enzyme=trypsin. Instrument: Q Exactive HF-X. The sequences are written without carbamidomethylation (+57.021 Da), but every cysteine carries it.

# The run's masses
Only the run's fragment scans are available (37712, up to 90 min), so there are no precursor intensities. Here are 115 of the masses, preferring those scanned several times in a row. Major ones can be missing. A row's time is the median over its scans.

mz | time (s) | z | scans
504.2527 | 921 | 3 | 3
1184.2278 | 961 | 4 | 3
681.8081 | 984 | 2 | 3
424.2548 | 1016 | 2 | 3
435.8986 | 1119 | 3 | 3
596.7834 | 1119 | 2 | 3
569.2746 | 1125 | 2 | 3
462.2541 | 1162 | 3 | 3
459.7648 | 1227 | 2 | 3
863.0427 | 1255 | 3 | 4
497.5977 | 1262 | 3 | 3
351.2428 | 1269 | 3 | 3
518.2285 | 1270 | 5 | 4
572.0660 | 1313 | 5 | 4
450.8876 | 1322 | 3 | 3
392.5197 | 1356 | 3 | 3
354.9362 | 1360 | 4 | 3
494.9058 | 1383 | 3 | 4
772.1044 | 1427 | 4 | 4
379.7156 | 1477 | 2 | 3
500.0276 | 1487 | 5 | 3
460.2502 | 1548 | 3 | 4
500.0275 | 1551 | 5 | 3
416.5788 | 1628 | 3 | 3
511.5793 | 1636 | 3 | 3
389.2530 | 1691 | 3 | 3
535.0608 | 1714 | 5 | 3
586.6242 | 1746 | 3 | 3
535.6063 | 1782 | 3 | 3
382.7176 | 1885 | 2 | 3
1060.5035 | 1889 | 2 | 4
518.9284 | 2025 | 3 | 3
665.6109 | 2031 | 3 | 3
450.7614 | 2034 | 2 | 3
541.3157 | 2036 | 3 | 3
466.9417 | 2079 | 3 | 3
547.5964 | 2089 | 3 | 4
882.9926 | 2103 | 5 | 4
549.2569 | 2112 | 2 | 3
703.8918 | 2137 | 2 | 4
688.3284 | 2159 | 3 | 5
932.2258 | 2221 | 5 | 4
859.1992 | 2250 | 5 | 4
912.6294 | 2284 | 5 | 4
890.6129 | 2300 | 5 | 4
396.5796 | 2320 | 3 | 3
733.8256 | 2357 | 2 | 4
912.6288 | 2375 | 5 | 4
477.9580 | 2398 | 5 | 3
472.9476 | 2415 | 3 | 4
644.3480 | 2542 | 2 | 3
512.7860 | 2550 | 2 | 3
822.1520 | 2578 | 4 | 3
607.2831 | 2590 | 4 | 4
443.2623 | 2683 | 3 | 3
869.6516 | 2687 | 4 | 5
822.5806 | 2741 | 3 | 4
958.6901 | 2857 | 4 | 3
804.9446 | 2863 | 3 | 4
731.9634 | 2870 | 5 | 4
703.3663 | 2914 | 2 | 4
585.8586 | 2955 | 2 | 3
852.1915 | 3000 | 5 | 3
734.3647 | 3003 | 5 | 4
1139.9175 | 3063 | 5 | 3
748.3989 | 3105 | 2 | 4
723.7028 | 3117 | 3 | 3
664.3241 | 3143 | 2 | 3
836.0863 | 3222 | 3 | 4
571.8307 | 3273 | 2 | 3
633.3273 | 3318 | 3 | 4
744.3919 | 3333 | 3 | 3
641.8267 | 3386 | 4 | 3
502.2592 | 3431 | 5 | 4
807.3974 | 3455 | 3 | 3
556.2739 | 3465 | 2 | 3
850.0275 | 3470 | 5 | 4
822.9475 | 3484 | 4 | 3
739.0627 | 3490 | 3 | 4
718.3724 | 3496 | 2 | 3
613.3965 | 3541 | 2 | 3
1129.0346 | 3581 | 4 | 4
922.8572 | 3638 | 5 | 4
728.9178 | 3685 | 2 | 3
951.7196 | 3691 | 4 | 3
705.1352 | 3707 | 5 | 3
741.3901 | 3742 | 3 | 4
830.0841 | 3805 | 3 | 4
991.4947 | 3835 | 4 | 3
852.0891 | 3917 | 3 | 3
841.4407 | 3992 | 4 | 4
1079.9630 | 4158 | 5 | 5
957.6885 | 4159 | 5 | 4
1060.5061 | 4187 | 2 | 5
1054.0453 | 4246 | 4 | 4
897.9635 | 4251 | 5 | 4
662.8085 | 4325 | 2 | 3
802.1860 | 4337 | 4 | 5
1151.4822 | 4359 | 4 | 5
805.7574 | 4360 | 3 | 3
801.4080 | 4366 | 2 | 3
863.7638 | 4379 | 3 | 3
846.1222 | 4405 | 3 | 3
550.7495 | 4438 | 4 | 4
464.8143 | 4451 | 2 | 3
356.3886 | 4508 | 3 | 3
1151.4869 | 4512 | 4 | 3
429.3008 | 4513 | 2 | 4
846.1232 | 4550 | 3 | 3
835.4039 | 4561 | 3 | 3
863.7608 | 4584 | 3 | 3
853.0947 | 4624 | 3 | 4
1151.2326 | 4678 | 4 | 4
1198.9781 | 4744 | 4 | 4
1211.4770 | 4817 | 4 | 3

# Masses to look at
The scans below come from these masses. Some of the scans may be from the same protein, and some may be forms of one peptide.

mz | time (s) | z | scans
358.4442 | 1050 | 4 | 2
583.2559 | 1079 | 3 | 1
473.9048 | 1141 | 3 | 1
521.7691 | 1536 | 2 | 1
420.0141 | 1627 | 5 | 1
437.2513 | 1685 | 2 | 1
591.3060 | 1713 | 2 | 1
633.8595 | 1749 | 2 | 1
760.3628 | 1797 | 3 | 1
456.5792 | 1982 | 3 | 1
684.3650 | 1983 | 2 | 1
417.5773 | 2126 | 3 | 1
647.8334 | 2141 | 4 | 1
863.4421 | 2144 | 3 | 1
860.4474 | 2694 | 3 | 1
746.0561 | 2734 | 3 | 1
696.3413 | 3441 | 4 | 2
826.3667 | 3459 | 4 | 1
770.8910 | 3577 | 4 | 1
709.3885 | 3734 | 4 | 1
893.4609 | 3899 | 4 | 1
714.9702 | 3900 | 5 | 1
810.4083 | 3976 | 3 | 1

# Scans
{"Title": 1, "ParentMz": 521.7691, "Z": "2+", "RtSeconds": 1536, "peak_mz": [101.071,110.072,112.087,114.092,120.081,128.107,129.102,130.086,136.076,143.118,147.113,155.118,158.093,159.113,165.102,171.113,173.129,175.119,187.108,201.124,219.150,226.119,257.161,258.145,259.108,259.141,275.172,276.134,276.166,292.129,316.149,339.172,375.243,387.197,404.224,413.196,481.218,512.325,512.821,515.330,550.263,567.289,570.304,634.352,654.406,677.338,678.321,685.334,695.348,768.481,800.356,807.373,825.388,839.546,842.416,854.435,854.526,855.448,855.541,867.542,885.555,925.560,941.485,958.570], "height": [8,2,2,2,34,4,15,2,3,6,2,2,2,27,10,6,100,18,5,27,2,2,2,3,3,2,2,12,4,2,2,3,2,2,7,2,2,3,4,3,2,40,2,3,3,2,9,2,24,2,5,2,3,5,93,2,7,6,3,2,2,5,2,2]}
Annotation:
m/z 175.12: y1 +R
m/z 276.17: y2 +T
m/z 404.22: y3 +Q
m/z 567.29: y4 +Y
m/z 695.35: y5 +Q
m/z 842.42: y6 +F
m/z 941.49: y7 +V
m/z 201.12: b2 +TV
m/z 158.09: y1-17
m/z 259.14: y2-17
m/z 387.20: y3-17
m/z 550.26: y4-17
m/z 677.34: y5-18
m/z 678.32: y5-17
m/z 339.17: y5-18(2+)
m/z 825.39: y6-17
m/z 413.20: y6-17(2+)
m/z 173.13: a2
m/z 276.13: int. FQ
m/z 292.13: int. QY
m/z 101.07: imm Q
m/z 112.09: imm R-17
m/z 120.08: imm F
m/z 136.08: imm Y
Plausible peptides: {"TVFQYQTR": "99%"}

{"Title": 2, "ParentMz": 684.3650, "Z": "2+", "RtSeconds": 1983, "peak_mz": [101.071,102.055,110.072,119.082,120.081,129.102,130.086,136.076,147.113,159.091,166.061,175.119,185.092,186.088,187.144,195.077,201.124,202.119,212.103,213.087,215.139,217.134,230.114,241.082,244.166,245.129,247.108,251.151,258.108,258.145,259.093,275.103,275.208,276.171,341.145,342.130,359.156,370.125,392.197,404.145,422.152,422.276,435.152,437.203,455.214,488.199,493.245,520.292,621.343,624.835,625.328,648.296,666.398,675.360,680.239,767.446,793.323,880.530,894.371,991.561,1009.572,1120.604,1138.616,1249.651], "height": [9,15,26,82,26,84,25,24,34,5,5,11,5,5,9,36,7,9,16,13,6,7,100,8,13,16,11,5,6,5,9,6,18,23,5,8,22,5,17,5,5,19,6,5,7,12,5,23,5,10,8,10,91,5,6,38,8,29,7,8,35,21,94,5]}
Annotation:
m/z 147.11: y1 +K
m/z 275.21: y2 +K
m/z 422.28: y3 +F
m/z 666.40: y5 +PF
m/z 767.45: y6 +T
m/z 880.53: y7 +L
m/z 1009.57: y8 +E
m/z 1138.62: y9 +E
m/z 230.11: b2 +TQ
m/z 359.16: b3 +E
m/z 488.20: b4 +E
m/z 129.10: y1-18
m/z 130.09: y1-17
m/z 991.56: y8-18
m/z 1120.60: y9-18
m/z 1249.65: y10-17
m/z 624.84: y10-18(2+)
m/z 625.33: y10-17(2+)
m/z 212.10: b2-18
m/z 213.09: b2-17
m/z 341.15: b3-18
m/z 342.13: b3-17
m/z 202.12: a2
m/z 675.36: prec-18(2+)
m/z 187.14: int. LT-28
m/z 215.14: int. LT
m/z 217.13: int. PF-28
m/z 241.08: int. EE-18
m/z 245.13: int. PF
m/z 258.11: int. QE
m/z 259.09: int. EE
m/z 276.17: int. FK
m/z 392.20: int. PFF
m/z 493.25: int. TPFF
m/z 520.29: int. PFFK
m/z 101.07: imm Q
m/z 102.06: imm E
m/z 120.08: imm F
Plausible peptides: {"TQEELTPFFKK": "99%"}

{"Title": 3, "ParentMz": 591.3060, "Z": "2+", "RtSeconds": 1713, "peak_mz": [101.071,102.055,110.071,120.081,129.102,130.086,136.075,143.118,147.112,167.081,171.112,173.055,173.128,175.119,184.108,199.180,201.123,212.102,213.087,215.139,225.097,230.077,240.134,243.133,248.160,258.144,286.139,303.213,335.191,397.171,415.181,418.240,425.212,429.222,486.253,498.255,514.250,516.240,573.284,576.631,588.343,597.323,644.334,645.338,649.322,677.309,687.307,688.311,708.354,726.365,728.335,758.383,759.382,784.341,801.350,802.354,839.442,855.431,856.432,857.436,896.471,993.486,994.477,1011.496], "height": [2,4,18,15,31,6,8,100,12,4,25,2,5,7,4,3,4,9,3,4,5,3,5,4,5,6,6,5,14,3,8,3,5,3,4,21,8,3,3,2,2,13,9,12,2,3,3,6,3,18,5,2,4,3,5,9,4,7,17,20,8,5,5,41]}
Annotation:
m/z 147.11: y1 +K
m/z 248.16: y2 +T
m/z 335.19: y3 +S
m/z 498.26: y4 +Y
m/z 597.32: y5 +V
m/z 726.37: y6 +E
m/z 839.44: y7 +I
m/z 896.47: y8 +G
m/z 1011.50: y9 +D
m/z 171.11: b2 +AV
m/z 286.14: b3 +D
m/z 129.10: y1-18
m/z 130.09: y1-17
m/z 708.35: y6-18
m/z 993.49: y9-18
m/z 994.48: y9-17
m/z 143.12: a2
m/z 258.14: a3
m/z 173.06: int. DG
m/z 215.14: int. IE-28
m/z 243.13: int. IE
m/z 415.18: int. DGIE
m/z 102.06: imm E
m/z 136.08: imm Y
Plausible peptides: {"AVDGIEVYSTK": "99%"}
Probable second peptide in the scan: HSTVFDNLPNPEDRK, 3+, precursor 590.29. Ions: b2 225.10, y2 303.21, y3 418.24, b4 425.21, y5 644.33, b6 687.31, b7 801.35, y7 855.43

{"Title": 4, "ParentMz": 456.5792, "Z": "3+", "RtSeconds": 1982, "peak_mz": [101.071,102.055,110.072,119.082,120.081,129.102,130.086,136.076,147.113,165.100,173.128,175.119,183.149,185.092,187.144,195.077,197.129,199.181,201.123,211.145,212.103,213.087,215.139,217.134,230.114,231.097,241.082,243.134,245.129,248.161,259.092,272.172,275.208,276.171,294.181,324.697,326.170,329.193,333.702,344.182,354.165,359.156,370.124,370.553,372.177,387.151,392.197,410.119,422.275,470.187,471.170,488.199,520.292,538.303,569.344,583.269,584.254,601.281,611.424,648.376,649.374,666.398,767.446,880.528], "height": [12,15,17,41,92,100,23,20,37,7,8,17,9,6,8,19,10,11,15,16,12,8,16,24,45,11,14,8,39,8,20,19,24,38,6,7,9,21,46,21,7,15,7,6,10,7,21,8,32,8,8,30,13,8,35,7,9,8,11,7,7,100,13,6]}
Same neutral mass as scan 2, in a different charge state and at about the same time. Recurring here: that scan's b3, b4, y1, y2, y3, y5, y6 and y7.
Annotation:
m/z 147.11: y1 +K
m/z 275.21: y2 +K
m/z 422.28: y3 +F
m/z 569.34: y4 +F
m/z 666.40: y5 +P
m/z 333.70: y5(2+)
m/z 767.45: y6 +T
m/z 880.53: y7 +L
m/z 230.11: b2 +TQ
m/z 359.16: b3 +E
m/z 488.20: b4 +E
m/z 601.28: b5 +L
m/z 129.10: y1-18
m/z 130.09: y1-17
m/z 649.37: y5-17
m/z 212.10: b2-18
m/z 213.09: b2-17
m/z 470.19: b4-18
m/z 471.17: b4-17
m/z 583.27: b5-18
m/z 584.25: b5-17
m/z 187.14: int. LT-28
m/z 197.13: int. LT-18
m/z 215.14: int. LT
m/z 217.13: int. PF-28
m/z 231.10: int. EE-28
m/z 241.08: int. EE-18
m/z 243.13: int. EL
m/z 245.13: int. PF
m/z 259.09: int. EE
m/z 276.17: int. FK
m/z 326.17: int. ELT-18
m/z 344.18: int. ELT
m/z 354.17: int. EEL-18
m/z 372.18: int. EEL
m/z 387.15: int. QEE
m/z 392.20: int. PFF
m/z 520.29: int. PFFK
m/z 101.07: imm Q
m/z 102.06: imm E
m/z 120.08: imm F
Plausible peptides: {"TQEELTPFFKK": "99%"}

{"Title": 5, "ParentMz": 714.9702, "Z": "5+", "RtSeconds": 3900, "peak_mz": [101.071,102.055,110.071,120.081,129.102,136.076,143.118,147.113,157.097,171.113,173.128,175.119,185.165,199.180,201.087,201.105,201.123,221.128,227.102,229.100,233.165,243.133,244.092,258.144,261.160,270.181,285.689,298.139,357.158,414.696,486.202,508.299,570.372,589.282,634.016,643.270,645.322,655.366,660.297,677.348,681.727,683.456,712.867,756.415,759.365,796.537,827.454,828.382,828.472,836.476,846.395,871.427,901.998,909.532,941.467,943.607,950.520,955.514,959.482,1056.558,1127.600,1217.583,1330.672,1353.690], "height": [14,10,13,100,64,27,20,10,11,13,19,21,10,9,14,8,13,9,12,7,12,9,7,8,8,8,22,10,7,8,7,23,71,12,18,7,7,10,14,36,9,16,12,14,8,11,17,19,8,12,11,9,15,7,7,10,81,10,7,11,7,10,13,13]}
Annotation:
m/z 175.12: y1 +R
m/z 508.30: y4 +PVH
m/z 655.37: y5 +F
m/z 756.42: y6 +T
m/z 827.45: y7 +A
m/z 955.51: y8 +Q
m/z 1056.56: y9 +T
m/z 1127.60: y10 +A
m/z 1353.69: y12 +PE
m/z 677.35: y12(2+)
m/z 712.87: y13(2+) +A
m/z 157.10: b2 +GV
m/z 258.14: b3 +T
m/z 129.10: a2
m/z 298.14: int. EAP
m/z 101.07: imm Q
m/z 102.06: imm E
m/z 110.07: imm H
m/z 120.08: imm F
Plausible peptides: {"GVTFLLRLEGEDQFLEVAEAPEATQATFPVHR": "90%"}

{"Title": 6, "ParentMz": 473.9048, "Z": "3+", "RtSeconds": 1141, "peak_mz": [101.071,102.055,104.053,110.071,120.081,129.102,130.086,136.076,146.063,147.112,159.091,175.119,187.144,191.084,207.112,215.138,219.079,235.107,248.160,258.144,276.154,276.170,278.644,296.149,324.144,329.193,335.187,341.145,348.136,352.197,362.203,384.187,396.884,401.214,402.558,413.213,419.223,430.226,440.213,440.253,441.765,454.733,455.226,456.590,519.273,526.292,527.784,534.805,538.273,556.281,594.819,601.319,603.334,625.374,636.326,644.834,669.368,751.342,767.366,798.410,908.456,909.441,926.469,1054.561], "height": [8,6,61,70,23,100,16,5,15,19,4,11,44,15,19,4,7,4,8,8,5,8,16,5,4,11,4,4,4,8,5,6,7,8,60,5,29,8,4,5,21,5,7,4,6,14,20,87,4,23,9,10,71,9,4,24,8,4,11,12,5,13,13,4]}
Annotation:
m/z 147.11: y1 +K
m/z 248.16: y2 +T
m/z 362.20: y3 +N
m/z 419.22: y4 +G
m/z 556.28: y5 +H
m/z 278.64: y5(2+)
m/z 669.37: y6 +L
m/z 335.19: y6(2+)
m/z 798.41: y7 +E
m/z 926.47: y8 +Q
m/z 1054.56: y9 +K
m/z 527.78: y9(2+)
m/z 601.32: y10(2+) +F
m/z 644.83: y11(2+) +S
m/z 430.23: y11(3+)
m/z 219.08: b2 +MS
m/z 751.34: b6
m/z 129.10: y1-18
m/z 130.09: y1-17
m/z 401.21: y4-18
m/z 538.27: y5-18
m/z 908.46: y8-18
m/z 909.44: y8-17
m/z 454.73: y8-18(2+)
m/z 455.23: y8-17(2+)
m/z 519.27: y9-17(2+)
m/z 636.33: y11-17(2+)
m/z 348.14: b3-18
m/z 191.08: a2
m/z 207.11: int. SF-28
m/z 235.11: int. SF
m/z 276.17: int. FK
m/z 101.07: imm Q
m/z 102.06: imm E
m/z 104.05: imm M
m/z 110.07: imm H
m/z 120.08: imm F
Plausible peptides: {"MSFKQELHGNTK": "99%"}

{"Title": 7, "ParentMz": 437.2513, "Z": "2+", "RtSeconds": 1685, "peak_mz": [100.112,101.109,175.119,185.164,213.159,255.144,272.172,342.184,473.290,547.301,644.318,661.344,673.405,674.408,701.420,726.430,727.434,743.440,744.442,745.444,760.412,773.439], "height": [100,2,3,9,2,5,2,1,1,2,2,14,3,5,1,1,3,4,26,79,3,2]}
Annotation:
m/z 175.12: y1 +R
m/z 547.30: y4 +MQL
m/z 661.34: y5 +N
m/z 760.41: y6 +V
m/z 213.16: b2 +LV
m/z 644.32: y5-17
m/z 185.16: a2
Plausible peptides: {"LVNMQLR": "90%"}

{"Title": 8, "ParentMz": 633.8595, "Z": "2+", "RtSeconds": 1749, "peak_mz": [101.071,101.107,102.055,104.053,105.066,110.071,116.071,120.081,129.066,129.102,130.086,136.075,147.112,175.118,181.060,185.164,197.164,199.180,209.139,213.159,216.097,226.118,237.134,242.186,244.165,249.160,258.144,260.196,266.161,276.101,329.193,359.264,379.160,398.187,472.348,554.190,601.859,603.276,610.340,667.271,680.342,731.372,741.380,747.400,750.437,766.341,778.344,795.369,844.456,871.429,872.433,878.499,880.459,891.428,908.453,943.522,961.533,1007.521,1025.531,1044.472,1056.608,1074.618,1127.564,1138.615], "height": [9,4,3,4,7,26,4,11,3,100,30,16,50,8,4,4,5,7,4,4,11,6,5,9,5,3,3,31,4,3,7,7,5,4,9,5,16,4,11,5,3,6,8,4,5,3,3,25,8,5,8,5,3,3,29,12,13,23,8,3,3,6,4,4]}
Annotation:
m/z 147.11: y1 +K
m/z 260.20: y2 +I
m/z 359.26: y3 +V
m/z 472.35: y4 +I
m/z 750.44: y6 +YD
m/z 878.50: y7 +Q
m/z 1025.53: y8 +M[+15.9949]
m/z 1138.62: y9 +L
m/z 242.19: b2 +KL
m/z 680.34: b5 +M[+15.9949]QY
m/z 795.37: b6 +D
m/z 398.19: b6(2+)
m/z 908.45: b7 +I
m/z 1007.52: b8 +V
m/z 129.10: y1-18
m/z 130.09: y1-17
m/z 961.53: y8-64
m/z 1074.62: y9-64
m/z 731.37: b6-64
m/z 778.34: b6-17
m/z 844.46: b7-64
m/z 891.43: b7-17
m/z 943.52: b8-64
m/z 1056.61: b9-64
m/z 101.11: a1
m/z 880.46: a7
m/z 601.86: prec-64(2+)
m/z 185.16: int. IV-28
m/z 213.16: int. IV
m/z 276.10: int. M[+15.9949]Q
m/z 554.19: int. M[+15.9949]QYD
m/z 101.07: imm Q
m/z 104.05: imm M
m/z 136.08: imm Y
Plausible peptides: {"KLM[+15.9949]QYDIVIK": "99%"}

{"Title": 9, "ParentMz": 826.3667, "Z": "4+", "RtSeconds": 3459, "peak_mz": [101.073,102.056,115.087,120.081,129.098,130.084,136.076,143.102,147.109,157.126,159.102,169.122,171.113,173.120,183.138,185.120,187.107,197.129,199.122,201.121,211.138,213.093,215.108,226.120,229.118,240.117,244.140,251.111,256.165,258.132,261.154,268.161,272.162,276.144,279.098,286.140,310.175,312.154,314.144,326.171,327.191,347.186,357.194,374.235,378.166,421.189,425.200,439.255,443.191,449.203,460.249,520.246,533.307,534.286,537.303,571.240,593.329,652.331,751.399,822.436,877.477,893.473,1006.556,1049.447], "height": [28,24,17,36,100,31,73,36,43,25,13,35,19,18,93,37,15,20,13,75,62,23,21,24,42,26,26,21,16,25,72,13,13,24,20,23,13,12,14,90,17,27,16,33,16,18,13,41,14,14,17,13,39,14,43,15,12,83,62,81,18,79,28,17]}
Annotation:
m/z 533.31: y5
m/z 877.48: y9
m/z 1049.45: b8
m/z 130.08: y1-17
m/z 102.06: imm E
m/z 120.08: imm F
m/z 136.08: imm Y
Plausible peptides: {"GNHYWEYVFQQQPSQEDCEGSSLPAAFK": "60%"}

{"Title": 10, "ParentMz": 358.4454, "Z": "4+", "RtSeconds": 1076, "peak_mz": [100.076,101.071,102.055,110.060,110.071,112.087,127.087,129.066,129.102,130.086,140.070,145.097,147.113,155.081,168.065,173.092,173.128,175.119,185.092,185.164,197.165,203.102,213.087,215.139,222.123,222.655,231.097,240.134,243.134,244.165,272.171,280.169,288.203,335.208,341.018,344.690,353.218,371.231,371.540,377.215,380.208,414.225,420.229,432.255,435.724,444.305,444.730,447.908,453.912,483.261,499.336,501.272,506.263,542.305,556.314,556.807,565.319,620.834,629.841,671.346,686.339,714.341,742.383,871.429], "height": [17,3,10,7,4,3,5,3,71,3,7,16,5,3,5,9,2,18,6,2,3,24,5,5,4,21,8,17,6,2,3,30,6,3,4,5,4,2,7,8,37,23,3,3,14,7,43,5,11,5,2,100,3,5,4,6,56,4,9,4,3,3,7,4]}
Annotation:
m/z 175.12: y1 +R
m/z 288.20: y2 +L
m/z 444.31: y3 +R
m/z 222.66: y3(2+)
m/z 280.17: y4(2+) +D
m/z 344.69: y5(2+) +E
m/z 380.21: y6(2+) +A
m/z 444.73: y7(2+) +E
m/z 501.27: y8(2+) +L
m/z 565.32: y9(2+) +K
m/z 377.22: y9(3+)
m/z 629.84: y10(2+) +E
m/z 420.23: y10(3+)
m/z 453.91: y11(3+) +T
m/z 173.09: b2 +AT
m/z 542.31: y4-17
m/z 671.35: y5-17
m/z 742.38: y6-17
m/z 871.43: y7-17
m/z 435.72: y7-18(2+)
m/z 556.31: y9-18(2+)
m/z 556.81: y9-17(2+)
m/z 620.83: y10-18(2+)
m/z 155.08: b2-18
m/z 145.10: a2
m/z 203.10: int. TE-28
m/z 213.09: int. TE-18
m/z 215.14: int. LE-28
m/z 231.10: int. TE
m/z 243.13: int. LE
m/z 353.22: int. EKL-18
m/z 371.23: int. EKL
m/z 102.06: imm E
m/z 112.09: imm R-17
Plausible peptides: {"ATEKLEAEDRLR": "99%"}

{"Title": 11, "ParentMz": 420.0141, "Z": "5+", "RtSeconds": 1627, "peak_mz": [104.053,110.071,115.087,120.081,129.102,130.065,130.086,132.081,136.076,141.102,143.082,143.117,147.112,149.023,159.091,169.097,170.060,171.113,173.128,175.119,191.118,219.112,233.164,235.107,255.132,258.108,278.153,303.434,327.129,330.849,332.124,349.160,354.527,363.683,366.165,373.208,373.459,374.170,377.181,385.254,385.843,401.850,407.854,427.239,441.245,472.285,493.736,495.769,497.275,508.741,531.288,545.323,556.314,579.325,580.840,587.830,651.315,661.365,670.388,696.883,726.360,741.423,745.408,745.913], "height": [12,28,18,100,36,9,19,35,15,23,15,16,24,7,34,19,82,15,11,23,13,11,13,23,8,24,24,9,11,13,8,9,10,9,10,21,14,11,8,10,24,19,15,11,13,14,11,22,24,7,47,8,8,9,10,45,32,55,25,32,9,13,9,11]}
Annotation:
m/z 175.12: y1 +R
m/z 427.24: y7(2+)
m/z 495.77: y8(2+) +H
m/z 330.85: y8(3+)
m/z 531.29: y9(2+) +A
m/z 354.53: y9(3+)
m/z 587.83: y10(2+) +L
m/z 661.37: y11(2+) +F
m/z 441.25: y11(3+)
m/z 696.88: y12(2+) +A
m/z 745.41: y13(2+) +P
m/z 497.28: y13(3+)
m/z 143.08: b2 +AA
m/z 258.11: b3 +D
m/z 115.09: a2
m/z 110.07: imm H
m/z 120.08: imm F
m/z 745.91: y13(2+) 13C
Plausible peptides: {"AADFSDPAFLAHTNRHVAR": "99%"}

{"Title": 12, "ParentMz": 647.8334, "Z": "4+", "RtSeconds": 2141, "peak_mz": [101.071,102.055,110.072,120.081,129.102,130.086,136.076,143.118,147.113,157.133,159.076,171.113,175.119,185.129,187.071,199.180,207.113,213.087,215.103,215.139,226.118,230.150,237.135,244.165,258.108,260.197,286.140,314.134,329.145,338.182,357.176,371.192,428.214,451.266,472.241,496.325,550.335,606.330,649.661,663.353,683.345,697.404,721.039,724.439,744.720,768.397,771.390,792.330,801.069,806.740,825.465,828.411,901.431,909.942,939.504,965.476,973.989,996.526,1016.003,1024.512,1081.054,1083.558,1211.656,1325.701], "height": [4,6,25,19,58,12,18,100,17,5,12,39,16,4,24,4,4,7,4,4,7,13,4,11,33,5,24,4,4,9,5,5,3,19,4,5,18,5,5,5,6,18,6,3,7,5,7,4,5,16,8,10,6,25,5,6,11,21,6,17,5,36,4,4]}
Annotation:
m/z 175.12: y1 +R
m/z 338.18: y2 +Y
m/z 451.27: y3 +L
m/z 550.34: y4 +V
m/z 697.40: y5 +F
m/z 825.47: y6 +Q
m/z 939.50: y7 +N
m/z 996.53: y8 +G
m/z 1083.56: y9 +S
m/z 1211.66: y10 +K
m/z 606.33: y10(2+)
m/z 1325.70: y11 +N
m/z 663.35: y11(2+)
m/z 771.39: y13(2+) +SE
m/z 828.41: y14(2+) +N
m/z 909.94: y15(2+) +Y
m/z 973.99: y16(2+) +K
m/z 649.66: y16(3+)
m/z 1024.51: y17(2+) +T
m/z 683.35: y17(3+)
m/z 1081.05: y18(2+) +L
m/z 721.04: y18(3+)
m/z 744.72: y19(3+) +A
m/z 768.40: y20(3+) +A
m/z 806.74: y21(3+) +D
m/z 171.11: b2 +AV
m/z 286.14: b3 +D
m/z 357.18: b4 +A
m/z 428.21: b5 +A
m/z 901.43: y15-17(2+)
m/z 965.48: y16-17(2+)
m/z 1016.00: y17-17(2+)
m/z 143.12: a2
m/z 157.13: int. AL-28
m/z 159.08: int. DA-28
m/z 185.13: int. AL
m/z 187.07: int. DA
m/z 215.10: int. VD
m/z 215.14: int. LT
m/z 230.15: int. TK
m/z 258.11: int. DAA
m/z 371.19: int. DAAL
m/z 101.07: imm Q
m/z 102.06: imm E
m/z 120.08: imm F
m/z 136.08: imm Y
Plausible peptides: {"AVDAALTKYNSENKSGNQFVLYR": "99%"}

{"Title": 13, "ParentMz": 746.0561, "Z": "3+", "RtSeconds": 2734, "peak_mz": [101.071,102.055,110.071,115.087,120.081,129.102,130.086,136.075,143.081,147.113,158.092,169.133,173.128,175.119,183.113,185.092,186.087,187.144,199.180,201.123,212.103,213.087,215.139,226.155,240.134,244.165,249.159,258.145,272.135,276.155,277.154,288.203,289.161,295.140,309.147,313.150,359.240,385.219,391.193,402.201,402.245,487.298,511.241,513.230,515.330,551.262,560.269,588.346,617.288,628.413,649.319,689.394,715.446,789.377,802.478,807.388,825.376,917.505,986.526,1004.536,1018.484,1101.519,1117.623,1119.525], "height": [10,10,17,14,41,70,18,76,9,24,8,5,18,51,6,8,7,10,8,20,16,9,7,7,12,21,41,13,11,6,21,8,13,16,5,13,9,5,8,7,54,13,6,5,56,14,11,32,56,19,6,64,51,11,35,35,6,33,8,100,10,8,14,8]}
Annotation:
m/z 175.12: y1 +R
m/z 288.20: y2 +L
m/z 359.24: y3 +A
m/z 487.30: y4 +Q
m/z 588.35: y5 +T
m/z 689.39: y6 +T
m/z 802.48: y7 +L
m/z 917.51: y8 +D
m/z 1004.54: y9 +S
m/z 1117.62: y10 +L
m/z 277.15: b2 +LY
m/z 649.32: b5 +EKD
m/z 807.39: b7 +SA
m/z 1018.48: b9 +PN
m/z 1119.53: b10 +T
m/z 560.27: b10(2+)
m/z 158.09: y1-17
m/z 986.53: y9-18
m/z 789.38: b7-18
m/z 1101.52: b10-18
m/z 551.26: b10-18(2+)
m/z 249.16: a2
m/z 173.13: int. LS-28
m/z 183.11: int. LS-18
m/z 187.14: int. TL-28
m/z 201.12: int. LS
m/z 212.10: int. PN
m/z 215.14: int. TL
m/z 240.13: int. EK-18
m/z 258.15: int. EK
m/z 295.14: int. PNT-18
m/z 313.15: int. PNT
m/z 402.20: int. KDSA
m/z 101.07: imm Q
m/z 102.06: imm E
m/z 136.08: imm Y
Plausible peptides: {"LYEKDSAPNTLSDLTTQALR": "99%"}

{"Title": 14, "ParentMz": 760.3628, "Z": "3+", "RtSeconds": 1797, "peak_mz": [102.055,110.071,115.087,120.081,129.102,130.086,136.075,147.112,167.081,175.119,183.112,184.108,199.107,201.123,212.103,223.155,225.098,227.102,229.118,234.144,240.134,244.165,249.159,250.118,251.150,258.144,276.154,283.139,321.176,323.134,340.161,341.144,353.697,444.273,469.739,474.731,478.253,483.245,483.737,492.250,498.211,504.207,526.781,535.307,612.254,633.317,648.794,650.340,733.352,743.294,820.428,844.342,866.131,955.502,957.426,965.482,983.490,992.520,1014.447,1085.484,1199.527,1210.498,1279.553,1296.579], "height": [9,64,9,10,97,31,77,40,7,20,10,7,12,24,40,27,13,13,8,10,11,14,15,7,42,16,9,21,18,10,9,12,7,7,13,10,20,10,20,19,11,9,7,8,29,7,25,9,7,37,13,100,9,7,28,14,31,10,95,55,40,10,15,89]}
Annotation:
m/z 175.12: y1 +R
m/z 498.21: y3 +YC
m/z 612.25: y4 +N
m/z 743.29: y5 +M
m/z 844.34: y6 +T
m/z 957.43: y7 +L
m/z 1014.45: y8 +G
m/z 1085.48: y9 +A
m/z 1199.53: y10 +N
m/z 1296.58: y11 +P
m/z 648.79: y11(2+)
m/z 251.15: b2 +HL
m/z 353.70: b6(2+)
m/z 820.43: b7 +N
m/z 983.49: b8 +Y
m/z 492.25: b8(2+)
m/z 633.32: b11(2+) +PNA
m/z 1279.55: y11-17
m/z 965.48: b8-18
m/z 483.25: b8-18(2+)
m/z 483.74: b8-17(2+)
m/z 223.16: a2
m/z 955.50: a8
m/z 184.11: int. PN-28
m/z 199.11: int. TP
m/z 212.10: int. PN
m/z 227.10: int. PE
m/z 283.14: int. PNA
m/z 323.13: int. PEN-18
m/z 340.16: int. PNAG
m/z 341.14: int. PEN
m/z 504.21: int. PENY
m/z 102.06: imm E
m/z 110.07: imm H
m/z 136.08: imm Y
Plausible peptides: {"HLKTPENYPNAGLTMNYCR": "99%"}

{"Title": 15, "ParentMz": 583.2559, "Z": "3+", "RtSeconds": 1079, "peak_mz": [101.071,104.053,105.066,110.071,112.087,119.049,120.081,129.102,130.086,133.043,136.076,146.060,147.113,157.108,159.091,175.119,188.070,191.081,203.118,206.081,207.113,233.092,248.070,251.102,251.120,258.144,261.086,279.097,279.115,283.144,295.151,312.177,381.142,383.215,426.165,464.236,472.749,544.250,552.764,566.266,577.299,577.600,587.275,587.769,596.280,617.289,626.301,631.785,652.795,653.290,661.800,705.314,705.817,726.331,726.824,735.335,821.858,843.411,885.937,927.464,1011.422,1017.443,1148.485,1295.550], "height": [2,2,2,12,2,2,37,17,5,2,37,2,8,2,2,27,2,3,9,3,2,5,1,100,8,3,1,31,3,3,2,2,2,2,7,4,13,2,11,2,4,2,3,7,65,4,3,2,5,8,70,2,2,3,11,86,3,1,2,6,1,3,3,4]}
Annotation:
m/z 175.12: y1 +R
m/z 312.18: y2 +H
m/z 383.22: y3 +A
m/z 577.30: y5 +GH
m/z 472.75: y8(2+) +PNR
m/z 552.76: y9(2+) +C
m/z 596.28: y10(2+) +S
m/z 661.80: y11(2+) +M
m/z 735.34: y12(2+) +F
m/z 279.10: b2 +DY
m/z 426.17: b3 +F
m/z 157.11: y1-18
m/z 295.15: y2-17
m/z 927.46: y8-17
m/z 464.24: y8-17(2+)
m/z 544.25: y9-17(2+)
m/z 587.28: y10-18(2+)
m/z 587.77: y10-17(2+)
m/z 652.80: y11-18(2+)
m/z 653.29: y11-17(2+)
m/z 726.33: y12-18(2+)
m/z 726.82: y12-17(2+)
m/z 261.09: b2-18
m/z 251.10: a2
m/z 248.07: int. SC
m/z 251.12: int. FM-28
m/z 279.12: int. FM
m/z 104.05: imm M
m/z 110.07: imm H
m/z 112.09: imm R-17
m/z 120.08: imm F
m/z 133.04: imm C(cam)
m/z 136.08: imm Y
Plausible peptides: {"DYFMSCPNRGHAHR": "99%"}

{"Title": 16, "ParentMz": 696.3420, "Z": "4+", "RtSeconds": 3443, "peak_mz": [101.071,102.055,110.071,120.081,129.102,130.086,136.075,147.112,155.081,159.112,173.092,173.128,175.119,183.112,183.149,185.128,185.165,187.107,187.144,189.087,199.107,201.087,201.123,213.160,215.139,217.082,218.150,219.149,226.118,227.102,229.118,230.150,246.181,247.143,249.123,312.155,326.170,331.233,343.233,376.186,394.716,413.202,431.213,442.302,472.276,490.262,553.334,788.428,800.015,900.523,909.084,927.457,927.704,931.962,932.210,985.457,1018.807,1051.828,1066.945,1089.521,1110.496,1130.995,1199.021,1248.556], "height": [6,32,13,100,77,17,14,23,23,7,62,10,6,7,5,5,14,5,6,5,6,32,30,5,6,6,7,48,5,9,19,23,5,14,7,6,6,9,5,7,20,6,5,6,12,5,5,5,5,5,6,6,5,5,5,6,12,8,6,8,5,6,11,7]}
Annotation:
m/z 147.11: y1 +K
m/z 246.18: y2 +V
m/z 472.28: y4 +PE
m/z 1110.50: y10
m/z 217.08: b2 +DT
m/z 431.21: b4 +LT
m/z 129.10: y1-18
m/z 130.09: y1-17
m/z 312.16: b3-18
m/z 413.20: b4-18
m/z 1089.52: b21-18(2+)
m/z 189.09: a2
m/z 102.06: imm E
m/z 110.07: imm H
Plausible peptides: {"DTLTISGTPEVTCVVVDVGHDDPEVK": "60%"}

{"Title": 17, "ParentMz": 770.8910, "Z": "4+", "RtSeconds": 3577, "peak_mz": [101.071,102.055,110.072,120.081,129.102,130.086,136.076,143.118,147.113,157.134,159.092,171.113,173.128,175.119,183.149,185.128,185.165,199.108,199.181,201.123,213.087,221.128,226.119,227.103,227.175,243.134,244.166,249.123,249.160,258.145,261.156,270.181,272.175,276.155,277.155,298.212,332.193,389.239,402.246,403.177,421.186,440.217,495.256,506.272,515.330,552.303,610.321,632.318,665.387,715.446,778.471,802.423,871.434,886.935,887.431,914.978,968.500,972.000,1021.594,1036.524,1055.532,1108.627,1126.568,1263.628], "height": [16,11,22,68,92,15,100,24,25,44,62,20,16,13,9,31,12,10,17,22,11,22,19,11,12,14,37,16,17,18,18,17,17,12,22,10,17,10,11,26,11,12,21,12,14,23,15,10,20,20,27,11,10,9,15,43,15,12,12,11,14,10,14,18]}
Annotation:
m/z 147.11: y1 +K
m/z 276.16: y2 +E
m/z 389.24: y3 +L
m/z 552.30: y4 +Y
m/z 665.39: y5 +L
m/z 778.47: y6 +L
m/z 1021.59: y9 +GSV
m/z 1108.63: y10 +S
m/z 185.13: b2 +AL
m/z 298.21: b3 +L
m/z 887.43: b15(2+)
m/z 129.10: y1-18
m/z 130.09: y1-17
m/z 258.15: y2-18
m/z 1055.53: b9-18
m/z 157.13: a2
m/z 101.07: imm Q
m/z 102.06: imm E
m/z 110.07: imm H
m/z 120.08: imm F
m/z 136.08: imm Y
Plausible peptides: {"ALLFTHDQFQDKN[+0.9840]VDQASGSVLLYLEK": "35%", "ALLFTHDQFQDKNVDQ[+0.9840]ASGSVLLYLEK": "25%", "ALLFTHDQFQDKNVDQASGSVLLYLEK selected as M+1": "10%", "ALLFTHDQFQ[+0.9840]DKNVDQASGSVLLYLEK": "10%"}

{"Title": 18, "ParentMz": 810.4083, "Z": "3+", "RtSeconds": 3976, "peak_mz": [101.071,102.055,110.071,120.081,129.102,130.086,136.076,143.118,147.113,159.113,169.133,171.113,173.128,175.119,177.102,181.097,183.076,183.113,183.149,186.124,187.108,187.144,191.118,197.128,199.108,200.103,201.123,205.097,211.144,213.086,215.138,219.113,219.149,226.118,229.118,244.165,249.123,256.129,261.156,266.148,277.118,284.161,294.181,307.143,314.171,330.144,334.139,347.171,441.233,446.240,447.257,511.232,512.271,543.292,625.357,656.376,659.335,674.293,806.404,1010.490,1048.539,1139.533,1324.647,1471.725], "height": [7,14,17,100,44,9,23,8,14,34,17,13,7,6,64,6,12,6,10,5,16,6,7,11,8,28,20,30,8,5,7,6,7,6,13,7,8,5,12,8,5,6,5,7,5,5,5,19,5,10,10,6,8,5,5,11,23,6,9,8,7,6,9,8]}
Annotation:
m/z 147.11: y1 +K
m/z 261.16: y2 +N
m/z 447.26: y4 +SV
m/z 659.34: y6 +PD
m/z 806.40: y7 +F
m/z 1010.49: y9 +GF
m/z 1139.53: y10 +E
m/z 1324.65: y12 +GK
m/z 1471.73: y13 +F
m/z 1048.54: y19(2+)
m/z 205.10: b2 +GF
m/z 334.14: b3 +E
m/z 129.10: y1-18
m/z 130.09: y1-17
m/z 177.10: a2
m/z 314.17: int. LEA
m/z 441.23: int. EPTL
m/z 512.27: int. PTLEA
m/z 625.36: int. PTLEAL
m/z 102.06: imm E
m/z 120.08: imm F
Plausible peptides: {"GFEPTLEALFGKEGFFPDSVNK": "99%"}

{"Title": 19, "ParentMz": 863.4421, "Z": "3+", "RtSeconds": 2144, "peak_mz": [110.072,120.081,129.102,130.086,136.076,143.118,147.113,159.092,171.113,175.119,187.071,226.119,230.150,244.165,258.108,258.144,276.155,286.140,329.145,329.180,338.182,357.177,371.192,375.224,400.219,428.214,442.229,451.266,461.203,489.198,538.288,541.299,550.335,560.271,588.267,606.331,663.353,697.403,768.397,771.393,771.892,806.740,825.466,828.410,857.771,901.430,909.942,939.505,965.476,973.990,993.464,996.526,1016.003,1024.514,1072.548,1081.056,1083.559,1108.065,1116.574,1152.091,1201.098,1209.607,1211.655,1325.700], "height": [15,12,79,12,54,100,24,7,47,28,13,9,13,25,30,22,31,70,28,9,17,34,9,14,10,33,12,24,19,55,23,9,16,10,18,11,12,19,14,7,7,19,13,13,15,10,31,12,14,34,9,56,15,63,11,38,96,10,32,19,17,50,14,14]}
Same neutral mass as scan 12, at another charge and at about the same time. Shared peaks include that scan's y13(2+), y14(2+), y15(2+), y16(2+), y17(2+), y18(2+), y20(3+) and y21(3+).
Annotation:
m/z 175.12: y1 +R
m/z 338.18: y2 +Y
m/z 451.27: y3 +L
m/z 550.34: y4 +V
m/z 697.40: y5 +F
m/z 825.47: y6 +Q
m/z 939.51: y7 +N
m/z 996.53: y8 +G
m/z 1083.56: y9 +S
m/z 1211.66: y10 +K
m/z 606.33: y10(2+)
m/z 1325.70: y11 +N
m/z 663.35: y11(2+)
m/z 771.39: y13(2+) +SE
m/z 828.41: y14(2+) +N
m/z 909.94: y15(2+) +Y
m/z 973.99: y16(2+) +K
m/z 1024.51: y17(2+) +T
m/z 1081.06: y18(2+) +L
m/z 1116.57: y19(2+) +A
m/z 1152.09: y20(2+) +A
m/z 768.40: y20(3+)
m/z 1209.61: y21(2+) +D
m/z 806.74: y21(3+)
m/z 171.11: b2 +AV
m/z 286.14: b3 +D
m/z 357.18: b4 +A
m/z 428.21: b5 +A
m/z 541.30: b6 +L
m/z 901.43: y15-17(2+)
m/z 965.48: y16-17(2+)
m/z 1016.00: y17-17(2+)
m/z 1072.55: y18-17(2+)
m/z 1108.07: y19-17(2+)
m/z 1201.10: y21-17(2+)
m/z 143.12: a2
m/z 258.14: a3
m/z 329.18: a4
m/z 400.22: a5
m/z 857.77: prec-17(3+)
m/z 187.07: int. DA
m/z 230.15: int. TK
m/z 258.11: int. DAA
m/z 371.19: int. DAAL
m/z 120.08: imm F
m/z 136.08: imm Y
m/z 771.89: y13(2+) 13C
Plausible peptides: {"AVDAALTKYNSENKSGNQFVLYR": "99%"}

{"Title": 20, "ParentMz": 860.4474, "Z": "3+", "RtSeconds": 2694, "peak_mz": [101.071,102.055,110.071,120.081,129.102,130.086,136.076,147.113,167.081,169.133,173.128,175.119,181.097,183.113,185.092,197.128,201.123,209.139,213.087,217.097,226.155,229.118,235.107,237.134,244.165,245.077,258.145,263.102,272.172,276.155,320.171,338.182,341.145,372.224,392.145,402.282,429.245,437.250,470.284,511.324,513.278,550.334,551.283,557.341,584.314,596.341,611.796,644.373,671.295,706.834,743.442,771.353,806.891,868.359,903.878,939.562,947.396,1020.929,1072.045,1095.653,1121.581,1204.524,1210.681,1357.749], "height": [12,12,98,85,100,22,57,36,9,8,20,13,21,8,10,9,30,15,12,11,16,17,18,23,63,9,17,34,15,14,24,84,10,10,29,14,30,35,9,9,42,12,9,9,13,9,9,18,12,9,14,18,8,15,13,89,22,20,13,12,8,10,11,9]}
Annotation:
m/z 147.11: y1 +K
m/z 372.22: y3 +PQ
m/z 429.25: y4 +G
m/z 557.34: y5 +K
m/z 644.37: y6 +S
m/z 743.44: y7 +V
m/z 939.56: y9 +PV
m/z 470.28: y9(2+)
m/z 1095.65: y11 +GV
m/z 1210.68: y12 +D
m/z 1357.75: y13 +F
m/z 1072.05: y20(2+)
m/z 1121.58: y21(2+) +V
m/z 201.12: b2 +SL
m/z 338.18: b3 +H
m/z 437.25: b4 +V
m/z 550.33: b5 +L
m/z 611.80: b11(2+)
m/z 771.35: b14(2+) +FDG
m/z 129.10: y1-18
m/z 130.09: y1-17
m/z 258.15: y2-17
m/z 183.11: b2-18
m/z 320.17: b3-18
m/z 173.13: a2
m/z 169.13: int. VP-28
m/z 197.13: int. VP
m/z 209.14: int. HV-28
m/z 229.12: int. LD
m/z 235.11: int. FD-28
m/z 237.13: int. HV
m/z 263.10: int. FD
m/z 511.32: int. PVVSK
m/z 101.07: imm Q
m/z 110.07: imm H
m/z 120.08: imm F
Plausible peptides: {"SLHVLDTFDGHFDGVPVVSKGPQK": "99%"}

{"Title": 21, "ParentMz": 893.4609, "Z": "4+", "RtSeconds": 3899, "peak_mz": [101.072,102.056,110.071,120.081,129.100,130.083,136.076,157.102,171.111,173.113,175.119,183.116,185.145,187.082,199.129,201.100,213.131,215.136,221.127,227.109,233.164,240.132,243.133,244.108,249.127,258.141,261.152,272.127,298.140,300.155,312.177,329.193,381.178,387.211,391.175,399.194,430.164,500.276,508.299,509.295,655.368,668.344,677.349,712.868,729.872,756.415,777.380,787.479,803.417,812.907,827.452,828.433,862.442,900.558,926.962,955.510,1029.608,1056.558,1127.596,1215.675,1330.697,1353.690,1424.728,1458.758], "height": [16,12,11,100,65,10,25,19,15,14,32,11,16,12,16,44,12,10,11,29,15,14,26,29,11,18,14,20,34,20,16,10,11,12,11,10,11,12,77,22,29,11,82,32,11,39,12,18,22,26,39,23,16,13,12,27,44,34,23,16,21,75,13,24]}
Same neutral mass as scan 5, at another charge and at about the same time. Recurring here: that scan's y6, y7, y8, y9, y10, y12, y12(2+) and y13(2+).
Annotation:
m/z 175.12: y1 +R
m/z 312.18: y2 +H
m/z 508.30: y4 +PV
m/z 655.37: y5 +F
m/z 756.42: y6 +T
m/z 827.45: y7 +A
m/z 955.51: y8 +Q
m/z 1056.56: y9 +T
m/z 1127.60: y10 +A
m/z 1353.69: y12 +PE
m/z 677.35: y12(2+)
m/z 1424.73: y13 +A
m/z 712.87: y13(2+)
m/z 812.91: y15(2+) +AE
m/z 862.44: y16(2+) +V
m/z 926.96: y17(2+) +E
m/z 258.14: b3 +GVT
m/z 787.48: b7
m/z 900.56: b8 +L
m/z 1029.61: b9 +E
m/z 1215.68: b11 +GE
m/z 1330.70: b12 +D
m/z 1458.76: b13 +Q
m/z 803.42: b14(2+) +F
m/z 668.34: y12-18(2+)
m/z 240.13: b3-18
m/z 129.10: a2
m/z 171.11: int. VA
m/z 243.13: int. LE
m/z 298.14: int. EAP
m/z 300.16: int. LEG
m/z 101.07: imm Q
m/z 102.06: imm E
m/z 110.07: imm H
m/z 120.08: imm F
Plausible peptides: {"GVTFLLRLEGEDQFLEVAEAPEATQATFPVHR": "99%"}

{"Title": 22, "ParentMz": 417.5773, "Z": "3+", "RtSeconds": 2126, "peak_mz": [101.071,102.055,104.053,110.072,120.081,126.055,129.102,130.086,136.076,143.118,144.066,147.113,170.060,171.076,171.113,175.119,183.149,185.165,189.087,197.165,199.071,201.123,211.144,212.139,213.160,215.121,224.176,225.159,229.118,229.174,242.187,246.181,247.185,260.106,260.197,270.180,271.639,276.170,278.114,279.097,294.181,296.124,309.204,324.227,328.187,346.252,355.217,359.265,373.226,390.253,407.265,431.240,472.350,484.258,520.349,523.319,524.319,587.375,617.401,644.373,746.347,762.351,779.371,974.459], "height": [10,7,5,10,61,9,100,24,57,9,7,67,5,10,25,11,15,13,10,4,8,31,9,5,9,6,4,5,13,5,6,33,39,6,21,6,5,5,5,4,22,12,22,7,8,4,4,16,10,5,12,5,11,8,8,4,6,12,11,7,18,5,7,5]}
Relative to scan 8, the neutral mass is about 15.99 Da lighter. Shared peaks include scan 8's b2, y1, y2, y3 and y4. Moved by the same mass: scan 8's b6 to 779.37.
Annotation:
m/z 147.11: y1 +K
m/z 260.20: y2 +I
m/z 359.27: y3 +V
m/z 472.35: y4 +I
m/z 587.38: y5 +D
m/z 242.19: b2 +KL
m/z 373.23: b3 +M
m/z 779.37: b6 +QYD
m/z 129.10: y1-18
m/z 130.09: y1-17
m/z 431.24: y7-17(2+)
m/z 224.18: b2-18
m/z 225.16: b2-17
m/z 355.22: b3-18
m/z 484.26: b4-17
m/z 762.35: b6-17
m/z 328.19: int. DIV
m/z 101.07: imm Q
m/z 104.05: imm M
m/z 136.08: imm Y
Plausible peptides: {"KLMQYDIVIK": "99%"}

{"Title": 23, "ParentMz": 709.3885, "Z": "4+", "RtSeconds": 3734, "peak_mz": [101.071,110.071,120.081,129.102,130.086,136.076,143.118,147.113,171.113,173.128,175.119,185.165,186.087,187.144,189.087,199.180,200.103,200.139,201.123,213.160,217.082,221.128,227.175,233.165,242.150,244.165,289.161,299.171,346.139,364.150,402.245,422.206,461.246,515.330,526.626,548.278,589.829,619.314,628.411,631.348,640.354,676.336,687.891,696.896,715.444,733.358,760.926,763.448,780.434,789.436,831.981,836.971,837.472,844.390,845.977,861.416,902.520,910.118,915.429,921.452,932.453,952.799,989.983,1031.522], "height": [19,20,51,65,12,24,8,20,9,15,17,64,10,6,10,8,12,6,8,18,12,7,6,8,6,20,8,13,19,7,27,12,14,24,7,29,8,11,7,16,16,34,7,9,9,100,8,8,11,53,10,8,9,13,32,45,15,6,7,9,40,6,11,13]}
Annotation:
m/z 175.12: y1 +R
m/z 461.25: y4 +SQA
m/z 548.28: y5 +S
m/z 619.31: y6 +A
m/z 676.34: y7 +G
m/z 733.36: y8 +G
m/z 861.42: y9 +Q
m/z 932.45: y10 +A
m/z 1031.52: y11 +V
m/z 763.45: b7
m/z 589.83: b11(2+)
m/z 640.35: b12(2+) +T
m/z 696.90: b13(2+) +I
m/z 760.93: b14(2+) +Q
m/z 789.44: b15(2+) +G
m/z 526.63: b15(3+)
m/z 845.98: b16(2+) +L
m/z 902.52: b17(2+) +L
m/z 844.39: y9-17
m/z 422.21: y9-18(2+)
m/z 915.43: y10-17
m/z 631.35: b12-18(2+)
m/z 687.89: b13-18(2+)
m/z 780.43: b15-18(2+)
m/z 836.97: b16-18(2+)
m/z 837.47: b16-17(2+)
m/z 201.12: a2
m/z 143.12: int. GL-28
m/z 171.11: int. GL
m/z 185.17: int. VL-28
m/z 186.09: int. QG
m/z 199.18: int. LL-28
m/z 200.10: int. AQ
m/z 213.16: int. VL
m/z 227.18: int. LL
m/z 242.15: int. LQ
m/z 299.17: int. IQG
m/z 101.07: imm Q
m/z 110.07: imm H
Plausible peptides: {"LDGHKVLSSLQTIQGLLVAQGGASSQAR": "99%"}

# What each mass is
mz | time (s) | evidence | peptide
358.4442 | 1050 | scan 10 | ATEKLEAEDRLR
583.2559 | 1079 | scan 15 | DYFMSCPNRGHAHR
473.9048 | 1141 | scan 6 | MSFKQELHGNTK
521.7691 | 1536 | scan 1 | TVFQYQTR
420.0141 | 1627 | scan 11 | AADFSDPAFLAHTNRHVAR
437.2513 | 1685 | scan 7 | LVNMQLR
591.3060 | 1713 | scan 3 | AVDGIEVYSTK
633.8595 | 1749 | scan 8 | KLM[+15.9949]QYDIVIK
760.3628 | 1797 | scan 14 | HLKTPENYPNAGLTMNYCR
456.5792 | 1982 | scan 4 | TQEELTPFFKK
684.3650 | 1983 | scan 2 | TQEELTPFFKK
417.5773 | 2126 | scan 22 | KLMQYDIVIK
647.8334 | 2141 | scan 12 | AVDAALTKYNSENKSGNQFVLYR
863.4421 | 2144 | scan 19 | AVDAALTKYNSENKSGNQFVLYR
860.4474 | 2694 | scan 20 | SLHVLDTFDGHFDGVPVVSKGPQK
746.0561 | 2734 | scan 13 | LYEKDSAPNTLSDLTTQALR
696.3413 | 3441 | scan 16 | DTLTISGTPEVTCVVVDVGHDDPEVK (uncertain)
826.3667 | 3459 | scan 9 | GNHYWEYVFQQQPSQEDCEGSSLPAAFK (uncertain)
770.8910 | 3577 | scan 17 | ALLFTHDQFQDKN[+0.9840]VDQASGSVLLYLEK (only a guess)
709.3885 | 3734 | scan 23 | LDGHKVLSSLQTIQGLLVAQGGASSQAR
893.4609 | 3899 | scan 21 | GVTFLLRLEGEDQFLEVAEAPEATQATFPVHR
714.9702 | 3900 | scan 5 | GVTFLLRLEGEDQFLEVAEAPEATQATFPVHR
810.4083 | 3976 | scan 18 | GFEPTLEALFGKEGFFPDSVNK